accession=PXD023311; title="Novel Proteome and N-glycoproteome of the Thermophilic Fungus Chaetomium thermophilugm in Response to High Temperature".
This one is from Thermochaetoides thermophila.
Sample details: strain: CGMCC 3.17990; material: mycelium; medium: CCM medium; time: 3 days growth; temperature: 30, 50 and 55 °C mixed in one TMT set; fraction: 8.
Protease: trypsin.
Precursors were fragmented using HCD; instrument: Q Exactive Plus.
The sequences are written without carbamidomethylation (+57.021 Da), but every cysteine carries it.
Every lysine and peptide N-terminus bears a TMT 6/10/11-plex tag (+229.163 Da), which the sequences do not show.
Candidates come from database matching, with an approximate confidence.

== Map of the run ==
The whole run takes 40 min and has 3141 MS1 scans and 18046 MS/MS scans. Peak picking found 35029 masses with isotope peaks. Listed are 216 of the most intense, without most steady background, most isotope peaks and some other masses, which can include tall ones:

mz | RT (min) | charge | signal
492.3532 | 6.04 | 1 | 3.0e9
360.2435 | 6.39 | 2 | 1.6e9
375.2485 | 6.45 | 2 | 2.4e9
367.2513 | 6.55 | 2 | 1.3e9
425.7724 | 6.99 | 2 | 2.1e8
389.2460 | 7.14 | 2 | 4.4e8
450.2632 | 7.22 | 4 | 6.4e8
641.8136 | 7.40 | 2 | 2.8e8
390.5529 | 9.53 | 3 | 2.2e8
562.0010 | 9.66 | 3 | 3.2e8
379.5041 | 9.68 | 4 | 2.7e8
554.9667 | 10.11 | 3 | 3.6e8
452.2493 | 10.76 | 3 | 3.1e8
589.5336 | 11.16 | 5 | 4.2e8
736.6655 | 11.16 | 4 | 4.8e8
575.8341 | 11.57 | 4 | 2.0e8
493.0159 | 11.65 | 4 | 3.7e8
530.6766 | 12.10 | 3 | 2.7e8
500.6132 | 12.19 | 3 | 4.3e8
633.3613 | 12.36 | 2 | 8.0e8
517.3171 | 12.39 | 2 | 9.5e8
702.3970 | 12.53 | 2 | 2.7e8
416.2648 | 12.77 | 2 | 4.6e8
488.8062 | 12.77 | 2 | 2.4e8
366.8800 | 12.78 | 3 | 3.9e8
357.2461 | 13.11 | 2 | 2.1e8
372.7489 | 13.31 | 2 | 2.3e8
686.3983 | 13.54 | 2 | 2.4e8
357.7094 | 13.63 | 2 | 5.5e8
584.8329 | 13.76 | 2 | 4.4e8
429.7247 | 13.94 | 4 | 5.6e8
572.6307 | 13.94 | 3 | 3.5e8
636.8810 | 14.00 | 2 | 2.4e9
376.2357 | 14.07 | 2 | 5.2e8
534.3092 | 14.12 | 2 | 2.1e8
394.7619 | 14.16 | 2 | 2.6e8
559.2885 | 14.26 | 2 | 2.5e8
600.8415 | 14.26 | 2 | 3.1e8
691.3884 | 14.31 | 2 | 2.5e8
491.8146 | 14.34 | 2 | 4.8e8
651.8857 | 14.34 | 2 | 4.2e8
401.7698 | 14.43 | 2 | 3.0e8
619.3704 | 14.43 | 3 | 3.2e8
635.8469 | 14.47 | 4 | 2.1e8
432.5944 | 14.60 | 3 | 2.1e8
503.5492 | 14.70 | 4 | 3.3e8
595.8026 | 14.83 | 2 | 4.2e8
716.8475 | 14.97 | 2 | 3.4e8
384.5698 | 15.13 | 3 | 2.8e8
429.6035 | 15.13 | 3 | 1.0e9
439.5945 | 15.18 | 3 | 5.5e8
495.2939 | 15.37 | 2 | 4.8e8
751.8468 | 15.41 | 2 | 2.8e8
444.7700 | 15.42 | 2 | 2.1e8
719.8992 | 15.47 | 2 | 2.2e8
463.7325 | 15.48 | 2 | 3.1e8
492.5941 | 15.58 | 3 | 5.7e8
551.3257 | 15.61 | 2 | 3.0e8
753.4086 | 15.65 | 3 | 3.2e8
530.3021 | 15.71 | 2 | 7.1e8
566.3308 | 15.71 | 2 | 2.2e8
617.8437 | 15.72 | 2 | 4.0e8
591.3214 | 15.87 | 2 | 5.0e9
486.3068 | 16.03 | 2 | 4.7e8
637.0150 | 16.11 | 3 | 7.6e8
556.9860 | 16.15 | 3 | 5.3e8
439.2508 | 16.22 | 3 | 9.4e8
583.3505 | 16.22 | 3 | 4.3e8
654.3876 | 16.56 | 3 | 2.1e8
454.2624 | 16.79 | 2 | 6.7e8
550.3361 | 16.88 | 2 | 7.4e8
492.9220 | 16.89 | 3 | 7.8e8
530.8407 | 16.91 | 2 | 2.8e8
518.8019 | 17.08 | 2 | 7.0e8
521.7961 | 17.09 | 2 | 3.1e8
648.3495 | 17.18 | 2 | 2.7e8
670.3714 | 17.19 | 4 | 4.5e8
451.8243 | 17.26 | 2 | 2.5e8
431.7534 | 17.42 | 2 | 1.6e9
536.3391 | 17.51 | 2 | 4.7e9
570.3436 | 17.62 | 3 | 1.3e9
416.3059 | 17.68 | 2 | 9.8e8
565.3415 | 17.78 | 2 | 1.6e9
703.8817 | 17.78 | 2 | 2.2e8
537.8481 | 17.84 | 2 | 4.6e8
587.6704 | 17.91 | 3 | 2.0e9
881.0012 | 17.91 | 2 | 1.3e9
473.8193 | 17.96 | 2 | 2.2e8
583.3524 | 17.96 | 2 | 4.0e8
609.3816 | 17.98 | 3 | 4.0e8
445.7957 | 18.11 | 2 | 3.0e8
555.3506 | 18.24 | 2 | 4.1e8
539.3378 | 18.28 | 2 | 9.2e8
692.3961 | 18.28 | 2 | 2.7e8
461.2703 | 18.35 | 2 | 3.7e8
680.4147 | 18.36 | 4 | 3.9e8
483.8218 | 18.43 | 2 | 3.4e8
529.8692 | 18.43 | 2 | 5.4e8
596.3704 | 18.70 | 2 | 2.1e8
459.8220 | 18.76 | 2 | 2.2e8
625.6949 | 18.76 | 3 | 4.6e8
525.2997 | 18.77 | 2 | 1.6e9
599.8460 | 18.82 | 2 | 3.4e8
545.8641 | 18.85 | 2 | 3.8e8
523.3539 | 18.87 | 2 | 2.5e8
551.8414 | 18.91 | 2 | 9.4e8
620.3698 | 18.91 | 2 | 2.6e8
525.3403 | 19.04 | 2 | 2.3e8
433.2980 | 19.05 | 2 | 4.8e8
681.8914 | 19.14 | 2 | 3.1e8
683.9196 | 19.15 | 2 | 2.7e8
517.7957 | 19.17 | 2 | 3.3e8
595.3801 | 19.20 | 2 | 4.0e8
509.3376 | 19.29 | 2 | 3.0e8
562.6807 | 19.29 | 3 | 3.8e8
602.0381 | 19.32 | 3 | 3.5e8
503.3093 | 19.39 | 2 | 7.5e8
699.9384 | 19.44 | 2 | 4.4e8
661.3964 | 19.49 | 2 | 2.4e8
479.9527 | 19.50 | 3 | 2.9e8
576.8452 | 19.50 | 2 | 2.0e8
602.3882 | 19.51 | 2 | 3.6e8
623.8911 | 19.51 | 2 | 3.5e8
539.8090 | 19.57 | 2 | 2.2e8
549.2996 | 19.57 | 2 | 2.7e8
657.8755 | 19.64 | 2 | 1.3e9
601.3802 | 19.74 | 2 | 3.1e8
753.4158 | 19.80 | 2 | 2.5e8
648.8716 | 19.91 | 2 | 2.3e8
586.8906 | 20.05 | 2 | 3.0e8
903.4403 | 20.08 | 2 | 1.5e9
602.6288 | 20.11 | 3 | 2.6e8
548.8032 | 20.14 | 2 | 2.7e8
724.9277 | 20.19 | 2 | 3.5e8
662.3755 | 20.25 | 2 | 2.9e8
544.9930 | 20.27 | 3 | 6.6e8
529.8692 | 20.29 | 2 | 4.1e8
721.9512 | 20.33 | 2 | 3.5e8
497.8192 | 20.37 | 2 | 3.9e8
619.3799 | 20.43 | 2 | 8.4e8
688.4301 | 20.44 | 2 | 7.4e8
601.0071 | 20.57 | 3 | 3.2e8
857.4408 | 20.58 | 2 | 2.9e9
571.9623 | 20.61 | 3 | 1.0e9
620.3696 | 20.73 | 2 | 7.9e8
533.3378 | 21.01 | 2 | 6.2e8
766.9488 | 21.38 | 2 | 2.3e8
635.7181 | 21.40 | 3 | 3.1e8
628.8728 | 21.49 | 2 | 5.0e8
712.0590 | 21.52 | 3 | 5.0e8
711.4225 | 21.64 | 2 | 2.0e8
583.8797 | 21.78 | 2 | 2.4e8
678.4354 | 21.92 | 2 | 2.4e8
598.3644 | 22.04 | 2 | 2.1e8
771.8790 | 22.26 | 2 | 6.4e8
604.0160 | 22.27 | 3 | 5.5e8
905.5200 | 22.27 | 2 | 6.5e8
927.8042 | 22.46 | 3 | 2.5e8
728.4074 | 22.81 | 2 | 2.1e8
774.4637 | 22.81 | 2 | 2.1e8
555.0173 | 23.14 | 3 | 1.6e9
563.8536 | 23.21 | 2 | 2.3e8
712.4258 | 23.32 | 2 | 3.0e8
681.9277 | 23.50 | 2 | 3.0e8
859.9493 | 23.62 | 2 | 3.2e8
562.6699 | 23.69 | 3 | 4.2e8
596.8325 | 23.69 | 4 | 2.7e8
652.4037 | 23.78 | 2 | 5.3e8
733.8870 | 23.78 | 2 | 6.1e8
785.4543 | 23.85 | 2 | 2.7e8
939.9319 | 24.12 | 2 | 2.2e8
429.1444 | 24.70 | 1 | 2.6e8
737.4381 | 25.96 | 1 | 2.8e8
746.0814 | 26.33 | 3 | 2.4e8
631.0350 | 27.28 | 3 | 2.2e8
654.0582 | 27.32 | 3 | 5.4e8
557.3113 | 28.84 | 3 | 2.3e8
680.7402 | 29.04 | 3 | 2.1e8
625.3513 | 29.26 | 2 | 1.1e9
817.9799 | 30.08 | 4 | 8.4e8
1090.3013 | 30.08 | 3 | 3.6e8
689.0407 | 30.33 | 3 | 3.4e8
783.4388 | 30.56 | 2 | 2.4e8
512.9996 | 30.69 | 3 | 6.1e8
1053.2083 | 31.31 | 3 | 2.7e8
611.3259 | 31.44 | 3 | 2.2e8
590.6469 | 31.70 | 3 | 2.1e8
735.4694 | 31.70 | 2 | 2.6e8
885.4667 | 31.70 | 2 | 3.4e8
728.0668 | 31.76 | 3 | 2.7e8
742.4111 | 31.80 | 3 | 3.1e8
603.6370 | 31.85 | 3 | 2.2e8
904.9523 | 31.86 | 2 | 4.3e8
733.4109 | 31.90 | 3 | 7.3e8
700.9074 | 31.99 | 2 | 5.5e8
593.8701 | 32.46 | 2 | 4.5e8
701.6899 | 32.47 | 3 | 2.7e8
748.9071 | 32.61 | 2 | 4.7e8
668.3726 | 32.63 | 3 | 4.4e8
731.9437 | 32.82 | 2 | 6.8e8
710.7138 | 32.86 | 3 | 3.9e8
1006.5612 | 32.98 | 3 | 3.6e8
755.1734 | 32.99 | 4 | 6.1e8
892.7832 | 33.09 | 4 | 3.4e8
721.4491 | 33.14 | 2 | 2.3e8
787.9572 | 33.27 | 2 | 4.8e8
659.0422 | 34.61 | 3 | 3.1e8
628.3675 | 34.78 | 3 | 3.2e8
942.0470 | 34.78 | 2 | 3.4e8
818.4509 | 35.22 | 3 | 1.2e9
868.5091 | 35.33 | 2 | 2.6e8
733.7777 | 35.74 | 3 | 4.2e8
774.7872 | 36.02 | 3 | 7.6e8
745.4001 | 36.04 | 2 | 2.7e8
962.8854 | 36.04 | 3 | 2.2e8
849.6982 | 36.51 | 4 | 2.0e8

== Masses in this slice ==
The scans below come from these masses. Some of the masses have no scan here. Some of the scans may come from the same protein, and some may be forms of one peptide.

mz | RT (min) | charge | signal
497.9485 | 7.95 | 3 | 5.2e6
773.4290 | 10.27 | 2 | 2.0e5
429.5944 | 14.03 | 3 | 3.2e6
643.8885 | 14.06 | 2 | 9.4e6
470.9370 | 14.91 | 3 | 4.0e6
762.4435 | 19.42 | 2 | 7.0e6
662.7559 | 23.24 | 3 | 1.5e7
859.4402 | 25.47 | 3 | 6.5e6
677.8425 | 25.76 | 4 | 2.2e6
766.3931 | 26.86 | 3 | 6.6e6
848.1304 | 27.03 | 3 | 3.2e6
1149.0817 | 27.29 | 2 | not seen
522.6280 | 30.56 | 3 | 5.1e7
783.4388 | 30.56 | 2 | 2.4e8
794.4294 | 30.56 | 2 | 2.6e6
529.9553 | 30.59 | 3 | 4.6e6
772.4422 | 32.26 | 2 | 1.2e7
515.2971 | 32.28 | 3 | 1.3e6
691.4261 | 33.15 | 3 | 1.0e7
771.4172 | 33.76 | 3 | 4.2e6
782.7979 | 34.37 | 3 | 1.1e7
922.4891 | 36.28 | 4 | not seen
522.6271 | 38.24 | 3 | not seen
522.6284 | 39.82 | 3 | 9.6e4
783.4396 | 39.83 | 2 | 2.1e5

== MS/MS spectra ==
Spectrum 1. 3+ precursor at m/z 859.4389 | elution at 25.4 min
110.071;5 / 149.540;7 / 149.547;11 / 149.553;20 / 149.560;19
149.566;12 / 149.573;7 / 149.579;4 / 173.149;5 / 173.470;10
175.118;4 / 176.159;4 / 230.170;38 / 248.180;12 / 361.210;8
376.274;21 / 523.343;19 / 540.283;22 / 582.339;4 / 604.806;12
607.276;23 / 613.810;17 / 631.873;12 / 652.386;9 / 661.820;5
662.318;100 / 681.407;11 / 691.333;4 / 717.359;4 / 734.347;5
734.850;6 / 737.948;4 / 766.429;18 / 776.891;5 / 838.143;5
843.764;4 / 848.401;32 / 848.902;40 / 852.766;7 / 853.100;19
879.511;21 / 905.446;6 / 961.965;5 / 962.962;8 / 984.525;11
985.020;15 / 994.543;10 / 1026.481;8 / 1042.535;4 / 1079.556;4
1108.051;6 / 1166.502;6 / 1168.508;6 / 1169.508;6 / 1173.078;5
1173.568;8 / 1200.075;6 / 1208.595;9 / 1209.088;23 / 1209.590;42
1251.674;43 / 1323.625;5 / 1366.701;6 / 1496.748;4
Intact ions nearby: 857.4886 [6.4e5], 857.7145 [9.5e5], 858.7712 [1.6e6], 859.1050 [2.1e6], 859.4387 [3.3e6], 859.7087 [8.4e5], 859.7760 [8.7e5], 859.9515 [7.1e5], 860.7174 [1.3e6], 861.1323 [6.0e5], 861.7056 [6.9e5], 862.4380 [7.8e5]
First choice: MMDKDEN(+0.98)GSLDINEFK isolated at M+2, probability 90%
From: Calcium-binding protein NCS-1 (CTHT_0030160, G0S3P8, Chaetomium thermophilum)
Peak identities: cleaved tag 230.170, b1 361.210, y1 376.274, y2 523.343, b5(2+) 540.283, b6(2+) 604.806, b3 607.276, y3 652.386, b7(2+) 662.318, int(DKDE) 717.359, b9(2+) 734.347, b9(2+)+i 734.850, y4 766.429, b11(2+) 848.401, b11(2+)+i 848.902, p-H2O(3+) 852.766, p-NH3(3+) 853.100, y5 879.511, b13(2+) 961.965, y13(2+) 984.525, y13(2+)+i 985.020, y6 994.543, b14(2+) 1026.481, b5 1079.556, b6 1208.595, b6+i 1209.590, y9 1251.674, b7 1323.625, y10 1366.701

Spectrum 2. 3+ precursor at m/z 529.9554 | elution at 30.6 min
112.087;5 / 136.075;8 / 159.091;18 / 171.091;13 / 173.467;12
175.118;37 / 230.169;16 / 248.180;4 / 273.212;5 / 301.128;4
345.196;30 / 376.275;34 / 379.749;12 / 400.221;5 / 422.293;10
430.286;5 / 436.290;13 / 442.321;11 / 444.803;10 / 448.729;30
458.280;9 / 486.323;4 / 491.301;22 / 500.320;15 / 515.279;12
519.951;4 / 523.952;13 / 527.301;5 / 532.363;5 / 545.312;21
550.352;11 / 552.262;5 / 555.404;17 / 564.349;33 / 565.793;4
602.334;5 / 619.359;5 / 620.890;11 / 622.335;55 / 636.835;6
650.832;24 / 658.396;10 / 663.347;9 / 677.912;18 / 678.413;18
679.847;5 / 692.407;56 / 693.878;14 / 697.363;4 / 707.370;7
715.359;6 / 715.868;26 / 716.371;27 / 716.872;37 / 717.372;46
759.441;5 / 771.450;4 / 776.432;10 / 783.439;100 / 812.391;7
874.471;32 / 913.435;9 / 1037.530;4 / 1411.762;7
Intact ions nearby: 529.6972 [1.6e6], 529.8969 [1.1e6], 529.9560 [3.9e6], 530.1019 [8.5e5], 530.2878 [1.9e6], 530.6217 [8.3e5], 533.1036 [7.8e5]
First choice: DISLTDYIQIR with a sodium ion in place of a proton (+21.982 Da); the site is not settled, probability 90%
From: 40S ribosomal protein s5-like protein (CTHT_0015350, G0S1Z0, Chaetomium thermophilum)
Peak identities: imm. R-NH3 112.087, imm. Y 136.075, y1 175.118, cleaved tag 230.169, b1 345.196, a2 430.286, b2 458.280, p-H2O(3+) 523.952, b3-H2O 527.301, b3 545.312, y9(2+) 565.793, y10(2+) 622.335, b4 658.396, y5 692.407, b5 759.441, y6-NH3 812.391, y7-NH3 913.435

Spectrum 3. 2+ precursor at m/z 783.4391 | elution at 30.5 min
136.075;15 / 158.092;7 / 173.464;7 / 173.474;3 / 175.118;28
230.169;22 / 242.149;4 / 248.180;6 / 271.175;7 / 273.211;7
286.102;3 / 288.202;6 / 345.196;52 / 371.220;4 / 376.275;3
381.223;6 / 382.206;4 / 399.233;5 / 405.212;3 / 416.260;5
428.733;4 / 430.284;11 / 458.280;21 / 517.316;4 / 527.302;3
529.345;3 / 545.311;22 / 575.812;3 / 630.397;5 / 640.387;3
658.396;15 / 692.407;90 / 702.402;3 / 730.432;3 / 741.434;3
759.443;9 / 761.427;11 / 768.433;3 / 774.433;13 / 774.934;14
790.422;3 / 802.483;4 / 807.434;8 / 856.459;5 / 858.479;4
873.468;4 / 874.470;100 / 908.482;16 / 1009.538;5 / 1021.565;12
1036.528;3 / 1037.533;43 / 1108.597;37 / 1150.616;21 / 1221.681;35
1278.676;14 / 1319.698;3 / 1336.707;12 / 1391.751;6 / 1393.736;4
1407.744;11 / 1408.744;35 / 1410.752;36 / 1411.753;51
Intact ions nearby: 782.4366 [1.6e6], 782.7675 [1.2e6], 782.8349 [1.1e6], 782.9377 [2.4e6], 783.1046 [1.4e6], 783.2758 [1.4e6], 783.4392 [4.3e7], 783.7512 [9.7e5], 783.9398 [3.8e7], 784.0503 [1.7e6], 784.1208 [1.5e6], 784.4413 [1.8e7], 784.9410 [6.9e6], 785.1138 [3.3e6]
Relative to scan 2, the neutral mass is about 21.98 Da lighter. The peaks in common include that scan's b1, b2, b3, b4, b5, y1 and y5.
First choice: DISLTDYIQIR, probability 99%
From: 40S ribosomal protein s5-like protein (CTHT_0015350, G0S1Z0, Chaetomium thermophilum)
Peak identities: imm. Y 136.075, y1-NH3 158.092, y1 175.118, cleaved tag 230.169, int(IQ) 242.149, y2-NH3 271.175, y2 288.202, b1 345.196, y3-NH3 399.233, int(YIQ) 405.212, y3 416.260, a2 430.284, b2 458.280, a3 517.316, b3-H2O 527.302, y4 529.345, b3 545.311, a4 630.397, b4-H2O 640.387, b4 658.396, y5 692.407, b5-H2O 741.434, b5 759.443, p-H2O(2+) 774.433, p-H2O(2+)+i 774.934, y6 807.434, b6-H2O 856.459, b6 874.470, y7 908.482, a7 1009.538, y8 1021.565, b7 1037.533, y9 1108.597, b8 1150.616, y10 1221.681, b9 1278.676, b10 1391.751

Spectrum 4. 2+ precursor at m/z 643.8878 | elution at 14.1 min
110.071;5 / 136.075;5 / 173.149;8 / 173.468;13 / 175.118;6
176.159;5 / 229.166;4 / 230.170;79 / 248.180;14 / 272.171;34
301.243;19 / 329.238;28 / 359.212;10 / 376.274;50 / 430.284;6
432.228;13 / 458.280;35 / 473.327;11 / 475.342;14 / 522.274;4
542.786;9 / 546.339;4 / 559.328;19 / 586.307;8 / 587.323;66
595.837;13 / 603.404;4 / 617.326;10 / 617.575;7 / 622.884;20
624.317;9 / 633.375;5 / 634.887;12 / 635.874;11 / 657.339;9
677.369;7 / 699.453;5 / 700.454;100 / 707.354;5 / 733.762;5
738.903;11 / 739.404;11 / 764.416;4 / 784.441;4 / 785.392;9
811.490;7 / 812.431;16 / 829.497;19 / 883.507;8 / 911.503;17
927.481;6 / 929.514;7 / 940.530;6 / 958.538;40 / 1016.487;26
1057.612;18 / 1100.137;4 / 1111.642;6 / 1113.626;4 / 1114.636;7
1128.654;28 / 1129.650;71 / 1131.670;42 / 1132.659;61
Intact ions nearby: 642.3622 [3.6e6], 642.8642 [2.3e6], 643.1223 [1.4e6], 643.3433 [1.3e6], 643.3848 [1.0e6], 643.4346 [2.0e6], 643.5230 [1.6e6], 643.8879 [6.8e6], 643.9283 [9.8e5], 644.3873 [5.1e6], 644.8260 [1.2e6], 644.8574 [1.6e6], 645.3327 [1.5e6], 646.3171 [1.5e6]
First choice: VEEPQVK, probability 99%
From: Putative GATA zinc finger protein (CTHT_0039030, G0S3V6, Chaetomium thermophilum)
Peak identities: cleaved tag 230.170, a1 301.243, b1 329.238, y1 376.274, a2 430.284, b2 458.280, y2 475.342, a3 559.328, b3 587.323, y3 603.404, p-H2O(2+) 634.887, y4 700.454, a5 784.441, y5-H2O 811.490, b5 812.431, y5 829.497, a6 883.507, b6 911.503, y6-H2O 940.530, y6 958.538

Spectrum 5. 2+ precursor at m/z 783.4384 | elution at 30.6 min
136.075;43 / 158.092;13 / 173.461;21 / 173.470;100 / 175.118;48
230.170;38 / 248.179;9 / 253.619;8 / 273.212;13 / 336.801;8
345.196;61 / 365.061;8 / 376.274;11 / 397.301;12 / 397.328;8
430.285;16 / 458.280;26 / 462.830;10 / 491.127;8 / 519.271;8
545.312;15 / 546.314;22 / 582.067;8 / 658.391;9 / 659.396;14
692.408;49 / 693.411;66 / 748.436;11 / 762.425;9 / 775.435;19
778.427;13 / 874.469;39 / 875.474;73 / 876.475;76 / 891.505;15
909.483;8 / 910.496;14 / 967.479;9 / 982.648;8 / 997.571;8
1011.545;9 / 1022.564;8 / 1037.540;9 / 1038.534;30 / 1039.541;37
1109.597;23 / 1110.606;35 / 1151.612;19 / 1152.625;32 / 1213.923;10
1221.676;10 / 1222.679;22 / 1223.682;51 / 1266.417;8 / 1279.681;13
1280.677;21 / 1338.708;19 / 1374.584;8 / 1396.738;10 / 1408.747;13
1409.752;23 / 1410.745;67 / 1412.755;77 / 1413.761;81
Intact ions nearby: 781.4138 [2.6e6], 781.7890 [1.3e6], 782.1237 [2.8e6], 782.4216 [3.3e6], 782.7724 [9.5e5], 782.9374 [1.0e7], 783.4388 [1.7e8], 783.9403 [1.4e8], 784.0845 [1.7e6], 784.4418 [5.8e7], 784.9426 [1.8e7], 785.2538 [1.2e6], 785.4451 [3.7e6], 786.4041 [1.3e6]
Same precursor as scan 3 and at about the same time. Recurring here: that scan's b2, b3, b4, b6, b7, y1, y5 and y10.
First choice: DISLTDYIQIR, probability 99%
From: 40S ribosomal protein s5-like protein (CTHT_0015350, G0S1Z0, Chaetomium thermophilum)
Peak identities: imm. Y 136.075, y1-NH3 158.092, y1 175.118, cleaved tag 230.170, b1 345.196, a2 430.285, b2 458.280, b3 545.312, b4 658.391, y5 692.408, b6 874.469, b7 1037.540, y10 1221.676

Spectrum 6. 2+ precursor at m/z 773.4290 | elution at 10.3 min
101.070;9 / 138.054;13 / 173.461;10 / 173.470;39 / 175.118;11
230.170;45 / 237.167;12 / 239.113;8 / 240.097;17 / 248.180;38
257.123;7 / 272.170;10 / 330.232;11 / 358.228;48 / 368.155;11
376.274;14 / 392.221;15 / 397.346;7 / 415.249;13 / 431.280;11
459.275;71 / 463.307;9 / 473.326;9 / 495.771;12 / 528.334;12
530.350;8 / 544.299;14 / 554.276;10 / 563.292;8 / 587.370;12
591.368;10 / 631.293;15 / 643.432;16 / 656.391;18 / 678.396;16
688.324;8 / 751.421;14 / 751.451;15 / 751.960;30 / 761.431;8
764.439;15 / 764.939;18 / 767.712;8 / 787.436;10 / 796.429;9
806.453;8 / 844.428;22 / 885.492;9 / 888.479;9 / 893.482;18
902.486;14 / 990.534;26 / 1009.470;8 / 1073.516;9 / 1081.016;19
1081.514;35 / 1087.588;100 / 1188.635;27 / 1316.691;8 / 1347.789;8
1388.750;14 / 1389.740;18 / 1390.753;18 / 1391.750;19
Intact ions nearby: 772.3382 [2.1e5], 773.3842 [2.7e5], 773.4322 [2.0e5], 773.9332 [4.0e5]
First choice: QTPPPPPTGPTAR, probability 75%
From: Uncharacterized protein (CTHT_0072420, G0SFW9, Chaetomium thermophilum), if the peptide is right
Peak identities: imm. Q 101.070, y1 175.118, cleaved tag 230.170, a1 330.232, b1 358.228, a2 431.280, b2 459.275, y10(2+) 495.771, a3 528.334, y11(2+) 544.299, y8 796.429, y9 893.482, y10 990.534, y11 1087.588, y12 1188.635

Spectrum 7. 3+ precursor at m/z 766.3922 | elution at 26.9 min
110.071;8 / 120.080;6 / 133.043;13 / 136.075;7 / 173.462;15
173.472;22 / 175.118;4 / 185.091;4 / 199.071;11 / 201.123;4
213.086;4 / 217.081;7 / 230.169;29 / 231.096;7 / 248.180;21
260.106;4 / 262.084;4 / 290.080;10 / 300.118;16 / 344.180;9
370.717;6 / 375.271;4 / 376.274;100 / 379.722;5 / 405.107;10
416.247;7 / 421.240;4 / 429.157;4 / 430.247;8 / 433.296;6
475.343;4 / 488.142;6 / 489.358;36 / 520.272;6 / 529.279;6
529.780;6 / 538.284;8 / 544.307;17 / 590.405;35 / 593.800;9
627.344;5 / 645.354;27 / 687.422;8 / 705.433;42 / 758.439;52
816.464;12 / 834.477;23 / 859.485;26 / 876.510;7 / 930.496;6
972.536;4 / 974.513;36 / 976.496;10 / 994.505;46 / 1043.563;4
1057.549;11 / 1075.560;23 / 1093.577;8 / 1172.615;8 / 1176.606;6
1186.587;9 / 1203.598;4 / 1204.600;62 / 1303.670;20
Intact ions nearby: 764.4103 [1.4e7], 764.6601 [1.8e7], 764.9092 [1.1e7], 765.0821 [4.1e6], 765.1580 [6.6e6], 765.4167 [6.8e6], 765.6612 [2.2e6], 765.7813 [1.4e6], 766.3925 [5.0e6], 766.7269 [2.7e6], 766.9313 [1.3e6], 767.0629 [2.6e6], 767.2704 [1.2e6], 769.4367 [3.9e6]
First choice: WQTITDTEVCEDTIK, probability 99%
From: 1-(5-phosphoribosyl)-5-[(5-phosphoribosylamino)methylideneamino] imidazole-4-carboxamide isomerase (CTHT_0024590, G0S5F2, Chaetomium thermophilum)
Peak identities: imm. C(cam) 133.043, int(TD-H2O) 199.071, int(TE-H2O) 213.086, int(TD) 217.081, cleaved tag 230.169, int(TE) 231.096, int(VC) 260.106, int(CE-CO) 262.084, int(CE) 290.080, y1 376.274, int(CED) 405.107, b1 416.247, y2 489.358, y7-H2O(2+) 538.284, b2 544.307, y3 590.405, b3-H2O 627.344, b3 645.354, y4-H2O 687.422, y4 705.433, b4 758.439, y5-H2O 816.464, y5 834.477, b5 859.485, b6 974.513, y6-H2O 976.496, y6 994.505, b7-H2O 1057.549, b7 1075.560, y7 1093.577, a8 1176.606, b8-H2O 1186.587, b8 1204.600, b9 1303.670

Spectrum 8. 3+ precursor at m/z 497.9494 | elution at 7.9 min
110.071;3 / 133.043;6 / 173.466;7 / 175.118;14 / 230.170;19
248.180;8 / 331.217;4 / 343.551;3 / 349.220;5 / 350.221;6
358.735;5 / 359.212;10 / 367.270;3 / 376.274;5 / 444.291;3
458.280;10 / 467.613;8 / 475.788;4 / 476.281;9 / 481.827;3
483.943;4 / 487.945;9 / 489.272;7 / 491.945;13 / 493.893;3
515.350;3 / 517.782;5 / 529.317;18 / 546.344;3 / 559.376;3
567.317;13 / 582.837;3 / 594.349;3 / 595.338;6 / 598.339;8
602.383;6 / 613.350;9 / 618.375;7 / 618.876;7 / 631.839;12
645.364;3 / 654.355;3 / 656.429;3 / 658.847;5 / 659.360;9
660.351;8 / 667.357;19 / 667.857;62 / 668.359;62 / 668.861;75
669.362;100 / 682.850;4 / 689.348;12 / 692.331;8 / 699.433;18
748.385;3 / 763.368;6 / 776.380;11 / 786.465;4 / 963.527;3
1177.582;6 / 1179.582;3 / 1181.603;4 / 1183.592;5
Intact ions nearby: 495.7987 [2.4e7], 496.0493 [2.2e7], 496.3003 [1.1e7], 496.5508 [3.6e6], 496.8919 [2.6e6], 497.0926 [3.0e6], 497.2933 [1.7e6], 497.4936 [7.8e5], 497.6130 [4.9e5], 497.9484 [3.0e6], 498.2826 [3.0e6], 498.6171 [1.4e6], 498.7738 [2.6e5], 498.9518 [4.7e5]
First choice: EVACSPSKR, probability 99%
From: Peptide hydrolase (CTHT_0068250, G0SH07, Chaetomium thermophilum)
Peak identities: imm. C(cam) 133.043, y1 175.118, cleaved tag 230.170, a1 331.217, y4-NH3(2+) 350.221, y4(2+) 358.735, b1 359.212, b2 458.280, p-H2O(3+) 491.945, y2-NH3 515.350, y7(2+) 517.782, b3 529.317, y8(2+) 567.317, y3-NH3 602.383, b8(2+) 659.360, b4 689.348, y4-NH3 699.433, a5 748.385, b5 776.380, y5-NH3 786.465, y6 963.527

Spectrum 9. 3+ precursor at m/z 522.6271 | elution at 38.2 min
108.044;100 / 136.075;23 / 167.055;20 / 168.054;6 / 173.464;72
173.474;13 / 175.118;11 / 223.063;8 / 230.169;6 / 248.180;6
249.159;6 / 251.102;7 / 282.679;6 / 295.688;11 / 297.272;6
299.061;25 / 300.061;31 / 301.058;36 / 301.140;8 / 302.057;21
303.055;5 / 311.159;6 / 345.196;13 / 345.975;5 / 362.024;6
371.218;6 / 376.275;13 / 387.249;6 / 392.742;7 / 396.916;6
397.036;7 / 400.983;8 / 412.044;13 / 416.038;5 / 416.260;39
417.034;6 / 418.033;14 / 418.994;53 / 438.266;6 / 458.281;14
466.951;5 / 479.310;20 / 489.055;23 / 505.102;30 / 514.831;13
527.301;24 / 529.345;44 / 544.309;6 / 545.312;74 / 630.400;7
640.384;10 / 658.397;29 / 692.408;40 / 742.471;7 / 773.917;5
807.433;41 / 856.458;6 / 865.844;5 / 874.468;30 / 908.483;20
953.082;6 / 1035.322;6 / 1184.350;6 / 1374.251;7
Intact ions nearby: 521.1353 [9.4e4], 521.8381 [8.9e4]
Same neutral mass as scan 5, in a different charge state, but 8 min later. Shared peaks include that scan's b1, b2, b3, b4, b6, y1 and y5.
First choice: DISLTDYIQIR, probability 99%
From: 40S ribosomal protein s5-like protein (CTHT_0015350, G0S1Z0, Chaetomium thermophilum)
Peak identities: imm. Y 136.075, y1 175.118, cleaved tag 230.169, b1 345.196, y3 416.260, b2 458.281, b3-H2O 527.301, y4 529.345, b3 545.312, a4 630.400, b4-H2O 640.384, b4 658.397, y5 692.408, y6 807.433, b6-H2O 856.458, b6 874.468, y7 908.483

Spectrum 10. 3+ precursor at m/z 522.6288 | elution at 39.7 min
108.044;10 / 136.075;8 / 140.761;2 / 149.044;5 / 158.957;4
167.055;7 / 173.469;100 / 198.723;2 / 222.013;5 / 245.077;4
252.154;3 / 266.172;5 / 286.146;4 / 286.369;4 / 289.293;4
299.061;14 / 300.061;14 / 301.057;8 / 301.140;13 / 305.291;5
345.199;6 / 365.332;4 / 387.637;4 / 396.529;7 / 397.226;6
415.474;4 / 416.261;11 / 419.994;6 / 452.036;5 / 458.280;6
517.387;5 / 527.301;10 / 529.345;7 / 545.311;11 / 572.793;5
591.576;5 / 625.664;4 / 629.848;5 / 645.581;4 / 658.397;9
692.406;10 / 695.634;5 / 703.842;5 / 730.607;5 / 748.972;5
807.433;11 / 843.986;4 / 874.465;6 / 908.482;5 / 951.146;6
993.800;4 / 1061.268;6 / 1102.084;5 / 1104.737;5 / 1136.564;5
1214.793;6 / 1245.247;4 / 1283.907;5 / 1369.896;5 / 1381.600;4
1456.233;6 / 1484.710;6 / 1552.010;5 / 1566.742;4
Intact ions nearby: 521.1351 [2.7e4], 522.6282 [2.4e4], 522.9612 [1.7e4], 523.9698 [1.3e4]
Same neutral mass as scan 3, at another charge, but 9 min later. Recurring here: that scan's b3, b4, b6, y3, y4, y5, y6 and y7.
First choice: DISLTDYIQIR, probability 99%
From: 40S ribosomal protein s5-like protein (CTHT_0015350, G0S1Z0, Chaetomium thermophilum)
Peak identities: imm. Y 136.075, b1 345.199, y3 416.261, b2 458.280, b3-H2O 527.301, y4 529.345, b3 545.311, b4 658.397, y5 692.406, y6 807.433, b6 874.465, y7 908.482

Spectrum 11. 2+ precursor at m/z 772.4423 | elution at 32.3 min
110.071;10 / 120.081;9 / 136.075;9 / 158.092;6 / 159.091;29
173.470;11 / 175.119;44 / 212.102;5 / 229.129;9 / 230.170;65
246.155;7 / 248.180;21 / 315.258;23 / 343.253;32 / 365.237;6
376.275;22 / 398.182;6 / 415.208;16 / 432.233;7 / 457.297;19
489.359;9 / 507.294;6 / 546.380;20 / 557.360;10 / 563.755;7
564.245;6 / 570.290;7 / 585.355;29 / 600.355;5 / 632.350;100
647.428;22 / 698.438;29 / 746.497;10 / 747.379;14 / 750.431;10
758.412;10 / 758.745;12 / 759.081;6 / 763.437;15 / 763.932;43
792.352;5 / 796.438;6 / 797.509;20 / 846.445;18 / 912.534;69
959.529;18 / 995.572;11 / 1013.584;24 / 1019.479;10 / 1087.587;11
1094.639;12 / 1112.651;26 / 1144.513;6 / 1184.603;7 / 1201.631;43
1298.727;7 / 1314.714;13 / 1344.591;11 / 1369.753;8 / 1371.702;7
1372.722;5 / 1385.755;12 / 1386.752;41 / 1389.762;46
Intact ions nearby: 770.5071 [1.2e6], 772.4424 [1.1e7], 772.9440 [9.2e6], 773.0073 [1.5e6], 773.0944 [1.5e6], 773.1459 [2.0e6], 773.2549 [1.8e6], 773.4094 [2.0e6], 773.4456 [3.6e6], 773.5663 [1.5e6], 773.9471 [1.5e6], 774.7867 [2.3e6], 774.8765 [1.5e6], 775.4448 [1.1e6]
First choice: LNQLVDTVWAR, probability 99%
From: Nucleobase, nucleoside, nucleotide kinase-like protein (CTHT_0063070, G0SEA6, Chaetomium thermophilum)
Peak identities: y1-NH3 158.092, imm. W 159.091, y1 175.119, y2-NH3 229.129, cleaved tag 230.170, y2 246.155, a1 315.258, b1 343.253, y3-NH3 415.208, y3 432.233, b2 457.297, a3 557.360, b3 585.355, y5 632.350, b4 698.438, y6 747.379, p-H2O(2+) 763.437, p-NH3(2+) 763.932, b5 797.509, y7 846.445, b6 912.534, y8 959.529, b7-H2O 995.572, b7 1013.584, y9 1087.587, b8-H2O 1094.639, b8 1112.651, y10-NH3 1184.603, y10 1201.631, b9 1298.727

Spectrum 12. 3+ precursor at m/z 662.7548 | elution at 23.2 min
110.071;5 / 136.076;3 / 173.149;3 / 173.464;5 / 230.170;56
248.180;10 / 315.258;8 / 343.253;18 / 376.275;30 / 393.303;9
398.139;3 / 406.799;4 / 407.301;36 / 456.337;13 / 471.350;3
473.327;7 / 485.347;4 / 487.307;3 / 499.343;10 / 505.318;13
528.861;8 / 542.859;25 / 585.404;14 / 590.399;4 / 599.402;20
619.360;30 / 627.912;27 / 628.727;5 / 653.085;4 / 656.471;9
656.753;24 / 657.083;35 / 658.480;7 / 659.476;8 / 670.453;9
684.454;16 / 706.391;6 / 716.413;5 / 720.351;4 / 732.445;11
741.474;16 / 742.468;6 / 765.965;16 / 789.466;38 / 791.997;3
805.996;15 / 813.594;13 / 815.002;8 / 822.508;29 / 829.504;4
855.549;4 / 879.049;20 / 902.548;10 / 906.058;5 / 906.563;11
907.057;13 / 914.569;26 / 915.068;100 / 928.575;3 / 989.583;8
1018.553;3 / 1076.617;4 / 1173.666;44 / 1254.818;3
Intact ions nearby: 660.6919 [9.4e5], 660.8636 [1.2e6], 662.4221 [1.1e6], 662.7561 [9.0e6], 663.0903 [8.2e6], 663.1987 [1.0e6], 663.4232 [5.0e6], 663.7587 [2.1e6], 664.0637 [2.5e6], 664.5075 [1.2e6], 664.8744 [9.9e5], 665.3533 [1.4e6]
First choice: LLKPSSLGLNEK, probability 99%
From: Mitochondrial protein (CTHT_0016250, G0S276, Chaetomium thermophilum)
Peak identities: cleaved tag 230.170, a1 315.258, b1 343.253, y1 376.275, b3(2+) 407.301, b2 456.337, int(LK) 471.350, y2-H2O 487.307, b5(2+) 499.343, y2 505.318, b6(2+) 542.859, b7-H2O(2+) 590.399, b7(2+) 599.402, y3 619.360, b8(2+) 627.912, p-H2O(3+) 656.753, p-NH3(3+) 657.083, b9(2+) 684.454, y4 732.445, b10(2+) 741.474, y10(2+) 765.965, y5 789.466, b11(2+) 805.996, b3 813.594, y11(2+) 822.508, y6 902.548, y7 989.583, y8 1076.617, y9 1173.666, b8 1254.818

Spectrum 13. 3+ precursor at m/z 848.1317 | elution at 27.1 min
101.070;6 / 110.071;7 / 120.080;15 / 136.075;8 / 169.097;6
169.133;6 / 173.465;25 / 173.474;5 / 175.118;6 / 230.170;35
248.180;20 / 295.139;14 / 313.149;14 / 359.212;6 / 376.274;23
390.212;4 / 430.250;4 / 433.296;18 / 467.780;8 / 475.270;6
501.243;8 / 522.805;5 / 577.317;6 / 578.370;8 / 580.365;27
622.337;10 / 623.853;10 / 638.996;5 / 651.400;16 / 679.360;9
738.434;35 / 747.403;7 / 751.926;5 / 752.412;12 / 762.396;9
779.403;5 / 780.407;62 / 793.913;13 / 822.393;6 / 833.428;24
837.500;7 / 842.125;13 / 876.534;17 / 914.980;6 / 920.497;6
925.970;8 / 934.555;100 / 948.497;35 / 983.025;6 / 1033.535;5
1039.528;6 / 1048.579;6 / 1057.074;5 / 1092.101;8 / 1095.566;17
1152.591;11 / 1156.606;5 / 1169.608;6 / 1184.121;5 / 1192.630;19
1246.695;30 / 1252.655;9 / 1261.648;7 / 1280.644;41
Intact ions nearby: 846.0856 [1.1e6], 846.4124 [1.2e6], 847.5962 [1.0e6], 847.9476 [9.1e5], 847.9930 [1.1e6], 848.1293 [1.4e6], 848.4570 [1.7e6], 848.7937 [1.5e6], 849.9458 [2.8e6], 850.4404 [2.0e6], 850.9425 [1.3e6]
First choice: no confident match

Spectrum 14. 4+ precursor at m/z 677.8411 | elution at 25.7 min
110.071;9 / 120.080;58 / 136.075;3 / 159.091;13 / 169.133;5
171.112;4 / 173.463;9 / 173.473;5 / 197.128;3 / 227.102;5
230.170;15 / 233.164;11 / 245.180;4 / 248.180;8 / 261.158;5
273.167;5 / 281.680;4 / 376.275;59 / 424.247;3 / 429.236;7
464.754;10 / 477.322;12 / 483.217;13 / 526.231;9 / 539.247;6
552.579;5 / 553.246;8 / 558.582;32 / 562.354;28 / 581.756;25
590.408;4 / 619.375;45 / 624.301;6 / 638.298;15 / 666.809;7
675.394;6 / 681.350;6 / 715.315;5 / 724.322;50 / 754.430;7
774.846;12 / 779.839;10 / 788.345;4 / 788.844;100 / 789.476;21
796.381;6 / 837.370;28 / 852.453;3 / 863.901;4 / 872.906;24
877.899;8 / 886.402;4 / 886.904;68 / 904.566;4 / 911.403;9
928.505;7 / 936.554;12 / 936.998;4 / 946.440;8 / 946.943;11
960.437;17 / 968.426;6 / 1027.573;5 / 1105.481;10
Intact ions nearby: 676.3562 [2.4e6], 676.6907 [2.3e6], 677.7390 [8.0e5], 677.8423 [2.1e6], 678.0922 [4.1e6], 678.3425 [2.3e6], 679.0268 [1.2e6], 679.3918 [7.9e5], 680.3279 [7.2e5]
First choice: GHAADDDGHGLGDEPVFLGGWK, probability 99%
From: Peptide hydrolase (CTHT_0068250, G0SH07, Chaetomium thermophilum)
Peak identities: imm. H 110.071, imm. F 120.080, imm. W 159.091, int(PV-CO) 169.133, int(GL) 171.112, int(PV) 197.128, int(EP) 227.102, cleaved tag 230.170, int(FL-CO) 233.164, int(FL) 261.158, y2-NH3(2+) 273.167, y2(2+) 281.680, y1 376.275, b2 424.247, b13(3+) 483.217, b14(3+) 526.231, b9(2+) 553.246, b15(3+) 558.582, y2 562.354, b10(2+) 581.756, y3 619.375, b11(2+) 638.298, b12(2+) 666.809, b5 681.350, b13-H2O(2+) 715.315, b13(2+) 724.322, b14-H2O(2+) 779.839, b14(2+) 788.844, y5 789.476, b6 796.381, b15(2+) 837.370, b16-H2O(2+) 877.899, b16(2+) 886.904, b7 911.403, y6 936.554, b17(2+) 960.437, b8 968.426, b9 1105.481

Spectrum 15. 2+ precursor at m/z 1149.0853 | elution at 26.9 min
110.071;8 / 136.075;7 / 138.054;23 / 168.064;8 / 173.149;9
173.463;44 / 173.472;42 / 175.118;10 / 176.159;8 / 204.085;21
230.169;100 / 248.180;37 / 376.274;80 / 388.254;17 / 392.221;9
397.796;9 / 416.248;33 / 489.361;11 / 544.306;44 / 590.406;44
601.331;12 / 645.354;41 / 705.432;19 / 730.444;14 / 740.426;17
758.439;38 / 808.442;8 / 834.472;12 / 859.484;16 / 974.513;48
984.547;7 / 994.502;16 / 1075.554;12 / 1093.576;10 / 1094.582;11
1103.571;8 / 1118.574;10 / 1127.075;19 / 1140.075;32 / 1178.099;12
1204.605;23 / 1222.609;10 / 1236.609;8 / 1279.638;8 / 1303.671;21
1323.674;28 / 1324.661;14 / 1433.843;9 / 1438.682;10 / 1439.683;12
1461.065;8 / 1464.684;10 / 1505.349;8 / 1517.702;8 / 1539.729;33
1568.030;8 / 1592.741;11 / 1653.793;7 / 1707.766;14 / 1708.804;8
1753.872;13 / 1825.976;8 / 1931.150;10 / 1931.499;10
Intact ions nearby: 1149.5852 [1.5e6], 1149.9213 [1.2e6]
The same neutral mass as scan 7, in a different charge state and at about the same time. The peaks in common include scan 7's b9, y1, y2, y3, y4, y5, y6 and y7.
First choice: WQTITDTEVCEDTIK, probability 99%
From: 1-(5-phosphoribosyl)-5-[(5-phosphoribosylamino)methylideneamino] imidazole-4-carboxamide isomerase (CTHT_0024590, G0S5F2, Chaetomium thermophilum)
Peak identities: cleaved tag 230.169, y1 376.274, a1 388.254, b1 416.248, y2 489.361, b2 544.306, y3 590.406, b3 645.354, y4 705.432, a4 730.444, b4-H2O 740.426, b4 758.439, y5 834.472, b5 859.484, b6 974.513, y6 994.502, b7 1075.554, y7 1093.576, y7+i 1094.582, p-H2O(2+) 1140.075, b8 1204.605, y8 1222.609, b9 1303.671, y9 1323.674, y10 1438.682, y10+i 1439.683, y11 1539.729, b11 1592.741, b12 1707.766, y13 1753.872

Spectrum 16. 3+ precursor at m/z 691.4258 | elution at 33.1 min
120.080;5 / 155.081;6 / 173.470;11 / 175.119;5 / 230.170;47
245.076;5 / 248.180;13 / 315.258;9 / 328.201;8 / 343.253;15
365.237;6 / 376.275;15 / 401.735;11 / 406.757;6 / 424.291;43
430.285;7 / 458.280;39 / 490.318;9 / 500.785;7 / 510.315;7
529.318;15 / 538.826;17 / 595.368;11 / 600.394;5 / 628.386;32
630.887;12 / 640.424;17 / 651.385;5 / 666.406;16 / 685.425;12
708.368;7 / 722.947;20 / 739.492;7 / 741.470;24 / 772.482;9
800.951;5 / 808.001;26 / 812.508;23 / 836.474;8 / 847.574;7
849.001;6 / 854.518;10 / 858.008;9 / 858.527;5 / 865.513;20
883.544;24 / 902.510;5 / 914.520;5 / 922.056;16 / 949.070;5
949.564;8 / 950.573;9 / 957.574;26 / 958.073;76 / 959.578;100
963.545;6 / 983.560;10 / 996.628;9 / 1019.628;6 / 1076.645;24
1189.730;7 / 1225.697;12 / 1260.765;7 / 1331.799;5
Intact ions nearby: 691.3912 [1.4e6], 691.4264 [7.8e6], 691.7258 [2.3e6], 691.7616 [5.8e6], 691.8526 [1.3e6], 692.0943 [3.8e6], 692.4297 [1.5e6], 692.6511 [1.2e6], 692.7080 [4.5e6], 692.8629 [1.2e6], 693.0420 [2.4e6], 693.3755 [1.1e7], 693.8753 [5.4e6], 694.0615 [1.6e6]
First choice: LDAVLAALGGDKNK, probability 99%
From: 1-(5-phosphoribosyl)-5-[(5-phosphoribosylamino)methylideneamino] imidazole-4-carboxamide isomerase (CTHT_0024590, G0S5F2, Chaetomium thermophilum)
Peak identities: cleaved tag 230.170, a1 315.258, b1 343.253, y1 376.275, y3(2+) 424.291, a2 430.285, b2 458.280, y2 490.318, y5(2+) 510.315, b3 529.318, y6(2+) 538.826, y7(2+) 595.368, a4 600.394, b4 628.386, y8(2+) 630.887, y9(2+) 666.406, p-H2O(3+) 685.425, y10(2+) 722.947, b5 741.470, y11(2+) 772.482, y12(2+) 808.001, b6 812.508, y3 847.574, b13(2+) 849.001, y13(2+) 865.513, b7 883.544, b8 996.628, y5 1019.628, y6 1076.645, y7 1189.730, b11 1225.697, y8 1260.765, y9 1331.799

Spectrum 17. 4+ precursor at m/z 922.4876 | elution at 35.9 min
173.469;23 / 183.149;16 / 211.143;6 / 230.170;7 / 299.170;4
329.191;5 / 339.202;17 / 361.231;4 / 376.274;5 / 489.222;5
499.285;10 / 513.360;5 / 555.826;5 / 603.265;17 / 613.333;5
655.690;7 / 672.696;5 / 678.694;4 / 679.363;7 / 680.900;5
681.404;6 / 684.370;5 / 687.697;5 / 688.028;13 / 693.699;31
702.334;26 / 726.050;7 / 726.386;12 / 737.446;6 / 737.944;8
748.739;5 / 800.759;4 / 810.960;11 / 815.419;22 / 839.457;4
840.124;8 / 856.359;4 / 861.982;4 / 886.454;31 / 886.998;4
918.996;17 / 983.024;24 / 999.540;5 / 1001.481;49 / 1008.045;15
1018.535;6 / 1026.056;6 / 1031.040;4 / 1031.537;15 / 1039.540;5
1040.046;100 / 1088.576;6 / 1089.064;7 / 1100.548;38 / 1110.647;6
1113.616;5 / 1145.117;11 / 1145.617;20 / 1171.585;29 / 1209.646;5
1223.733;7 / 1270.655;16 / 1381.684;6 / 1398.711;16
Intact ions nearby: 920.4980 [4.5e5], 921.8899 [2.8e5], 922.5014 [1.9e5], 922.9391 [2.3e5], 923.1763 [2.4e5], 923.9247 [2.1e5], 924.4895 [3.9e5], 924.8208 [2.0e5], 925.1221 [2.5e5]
First choice: IVAHAFEIIHLM(+15.99)TDQNPIQVAVDAIVNCGPR, probability 99%
From: 40S ribosomal protein s5-like protein (CTHT_0015350, G0S1Z0, Chaetomium thermophilum)
Peak identities: int(PI-CO) 183.149, int(PI) 211.143, cleaved tag 230.170, int(QVA) 299.170, y3 329.191, int(PIQ) 339.202, b5(2+) 361.231, y4 489.222, b7(2+) 499.285, b3 513.360, b8(2+) 555.826, y5 603.265, b15(3+) 655.690, b10(2+) 680.900, b10(2+)+i 681.404, b16(3+) 693.699, y6 702.334, b17(3+) 726.050, b17(3+)+i 726.386, b11(2+) 737.446, b11(2+)+i 737.944, b12(2+) 810.960, y7 815.419, b20(3+) 839.457, y8 886.454, b14(2+) 918.996, b15(2+) 983.024, y9 1001.481, b16-H2O(2+) 1031.040, b16-NH3(2+) 1031.537, b16(2+) 1040.046, b17(2+) 1088.576, y10 1100.548, b8 1110.647, b18(2+) 1145.117, b18(2+)+i 1145.617, y11 1171.585, b9 1223.733, y12 1270.655, y13-NH3 1381.684, y13 1398.711

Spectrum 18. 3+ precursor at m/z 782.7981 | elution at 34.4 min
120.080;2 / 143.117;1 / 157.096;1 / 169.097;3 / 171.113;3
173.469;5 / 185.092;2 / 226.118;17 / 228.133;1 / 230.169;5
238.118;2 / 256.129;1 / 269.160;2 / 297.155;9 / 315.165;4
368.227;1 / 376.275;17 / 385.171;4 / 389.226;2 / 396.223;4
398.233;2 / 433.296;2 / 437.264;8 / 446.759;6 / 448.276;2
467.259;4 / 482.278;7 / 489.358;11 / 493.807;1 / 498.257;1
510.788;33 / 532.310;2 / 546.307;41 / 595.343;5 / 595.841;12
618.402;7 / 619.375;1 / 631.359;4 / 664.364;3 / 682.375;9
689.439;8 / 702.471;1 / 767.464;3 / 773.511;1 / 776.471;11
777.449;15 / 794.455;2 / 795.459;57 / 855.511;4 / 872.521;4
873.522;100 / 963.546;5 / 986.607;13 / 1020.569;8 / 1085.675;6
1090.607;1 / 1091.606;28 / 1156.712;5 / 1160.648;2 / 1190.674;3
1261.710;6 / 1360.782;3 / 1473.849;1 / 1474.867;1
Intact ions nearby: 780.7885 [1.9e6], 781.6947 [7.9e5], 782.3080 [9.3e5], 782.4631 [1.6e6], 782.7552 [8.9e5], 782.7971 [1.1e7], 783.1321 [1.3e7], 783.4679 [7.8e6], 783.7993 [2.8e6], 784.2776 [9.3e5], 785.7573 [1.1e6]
First choice: FAFSLPAGAVAVLPSAEIK, probability 99%
From: Xaa-Pro aminopeptidase (CTHT_0040650, G0SA15, Chaetomium thermophilum)
Peak identities: imm. F 120.080, int(AV-CO) 143.117, int(PS-CO) 157.096, int(PA) 169.097, int(AV) 171.113, int(PS) 185.092, int(PAG) 226.118, int(GAV) 228.133, cleaved tag 230.169, int(PSA-H2O) 238.118, int(PSA) 256.129, int(PAGA) 297.155, y1 376.275, int(PSAE) 385.171, int(PAGAV) 396.223, y6(2+) 437.264, b2 448.276, int(PAGAVA) 467.259, y2 489.358, y7(2+) 493.807, int(PSAEI) 498.257, b3 595.343, y3 618.402, b4-H2O 664.364, b4 682.375, y4 689.439, y14-H2O(2+) 767.464, y5 776.471, b5-H2O 777.449, b5 795.459, y6-H2O 855.511, y6 873.522, b7 963.546, y7 986.607, b8 1020.569, y8 1085.675, b9 1091.606, y9 1156.712, b10 1190.674, b11 1261.710, b12 1360.782

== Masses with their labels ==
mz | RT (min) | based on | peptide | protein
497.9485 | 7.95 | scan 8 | EVACSPSKR | Peptide hydrolase (G0SH07)
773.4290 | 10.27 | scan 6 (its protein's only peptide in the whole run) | QTPPPPPTGPTAR (uncertain) | Uncharacterized protein (G0SFW9), if the peptide is right (rests on one peptide)
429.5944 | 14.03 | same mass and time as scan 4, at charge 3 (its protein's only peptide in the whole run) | VEEPQVK | Putative GATA zinc finger protein (G0S3V6) (rests on one peptide)
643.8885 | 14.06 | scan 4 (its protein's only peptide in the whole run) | VEEPQVK | Putative GATA zinc finger protein (G0S3V6) (rests on one peptide)
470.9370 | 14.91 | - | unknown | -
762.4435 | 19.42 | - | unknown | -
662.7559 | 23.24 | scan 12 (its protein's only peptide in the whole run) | LLKPSSLGLNEK | Mitochondrial protein (G0S276) (rests on one peptide)
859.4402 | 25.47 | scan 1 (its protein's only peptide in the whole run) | MMDKDEN(+0.98)GSLDINEFK isolated at M+2 | Calcium-binding protein NCS-1 (G0S3P8) (rests on one peptide)
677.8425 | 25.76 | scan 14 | GHAADDDGHGLGDEPVFLGGWK | Peptide hydrolase (G0SH07)
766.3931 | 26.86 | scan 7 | WQTITDTEVCEDTIK | 1-(5-phosphoribosyl)-5-[(5-phosphoribosylamino)methylideneamino] imidazole-4-carboxamide isomerase (G0S5F2)
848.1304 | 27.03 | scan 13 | unknown | -
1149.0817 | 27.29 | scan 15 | WQTITDTEVCEDTIK | 1-(5-phosphoribosyl)-5-[(5-phosphoribosylamino)methylideneamino] imidazole-4-carboxamide isomerase (G0S5F2)
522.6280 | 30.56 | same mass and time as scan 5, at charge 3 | DISLTDYIQIR | 40S ribosomal protein s5-like protein (G0S1Z0)
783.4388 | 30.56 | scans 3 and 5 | DISLTDYIQIR | 40S ribosomal protein s5-like protein (G0S1Z0)
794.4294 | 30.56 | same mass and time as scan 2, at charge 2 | DISLTDYIQIR with a sodium ion in place of a proton (+21.982 Da) (unlocalised) | 40S ribosomal protein s5-like protein (G0S1Z0)
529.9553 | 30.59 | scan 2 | DISLTDYIQIR + a sodium ion in place of a proton (+21.982 Da) (site open) | 40S ribosomal protein s5-like protein (G0S1Z0)
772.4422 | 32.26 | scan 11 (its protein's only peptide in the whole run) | LNQLVDTVWAR | Nucleobase, nucleoside, nucleotide kinase-like protein (G0SEA6) (rests on one peptide)
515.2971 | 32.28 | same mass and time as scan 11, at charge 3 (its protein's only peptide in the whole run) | LNQLVDTVWAR | Nucleobase, nucleoside, nucleotide kinase-like protein (G0SEA6) (rests on one peptide)
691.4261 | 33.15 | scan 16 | LDAVLAALGGDKNK | 1-(5-phosphoribosyl)-5-[(5-phosphoribosylamino)methylideneamino] imidazole-4-carboxamide isomerase (G0S5F2)
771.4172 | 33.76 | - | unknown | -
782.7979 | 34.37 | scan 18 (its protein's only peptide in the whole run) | FAFSLPAGAVAVLPSAEIK | Xaa-Pro aminopeptidase (G0SA15) (rests on one peptide)
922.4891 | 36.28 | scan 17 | IVAHAFEIIHLM(+15.99)TDQNPIQVAVDAIVNCGPR | 40S ribosomal protein s5-like protein (G0S1Z0)
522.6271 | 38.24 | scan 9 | DISLTDYIQIR | 40S ribosomal protein s5-like protein (G0S1Z0)
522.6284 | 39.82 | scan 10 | DISLTDYIQIR | 40S ribosomal protein s5-like protein (G0S1Z0)
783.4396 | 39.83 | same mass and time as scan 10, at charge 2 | DISLTDYIQIR | 40S ribosomal protein s5-like protein (G0S1Z0)

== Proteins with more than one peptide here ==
- Scans 2, 3, 5, 9, 10 and 17: 2 peptides of 40S ribosomal protein s5-like protein (CTHT_0015350, G0S1Z0, Chaetomium thermophilum). These scans cover residues 42-52 and 100-130 of its 212 residues.
- Scans 7, 15 and 16: 2 peptides of 1-(5-phosphoribosyl)-5-[(5-phosphoribosylamino)methylideneamino] imidazole-4-carboxamide isomerase (CTHT_0024590, G0S5F2, Chaetomium thermophilum). These scans cover residues 118-131 and 157-171 of its 270 residues.
- Scans 8 and 14: 2 peptides of Peptide hydrolase (CTHT_0068250, G0SH07, Chaetomium thermophilum). These scans cover residues 440-461 and 850-858 of its 1039 residues.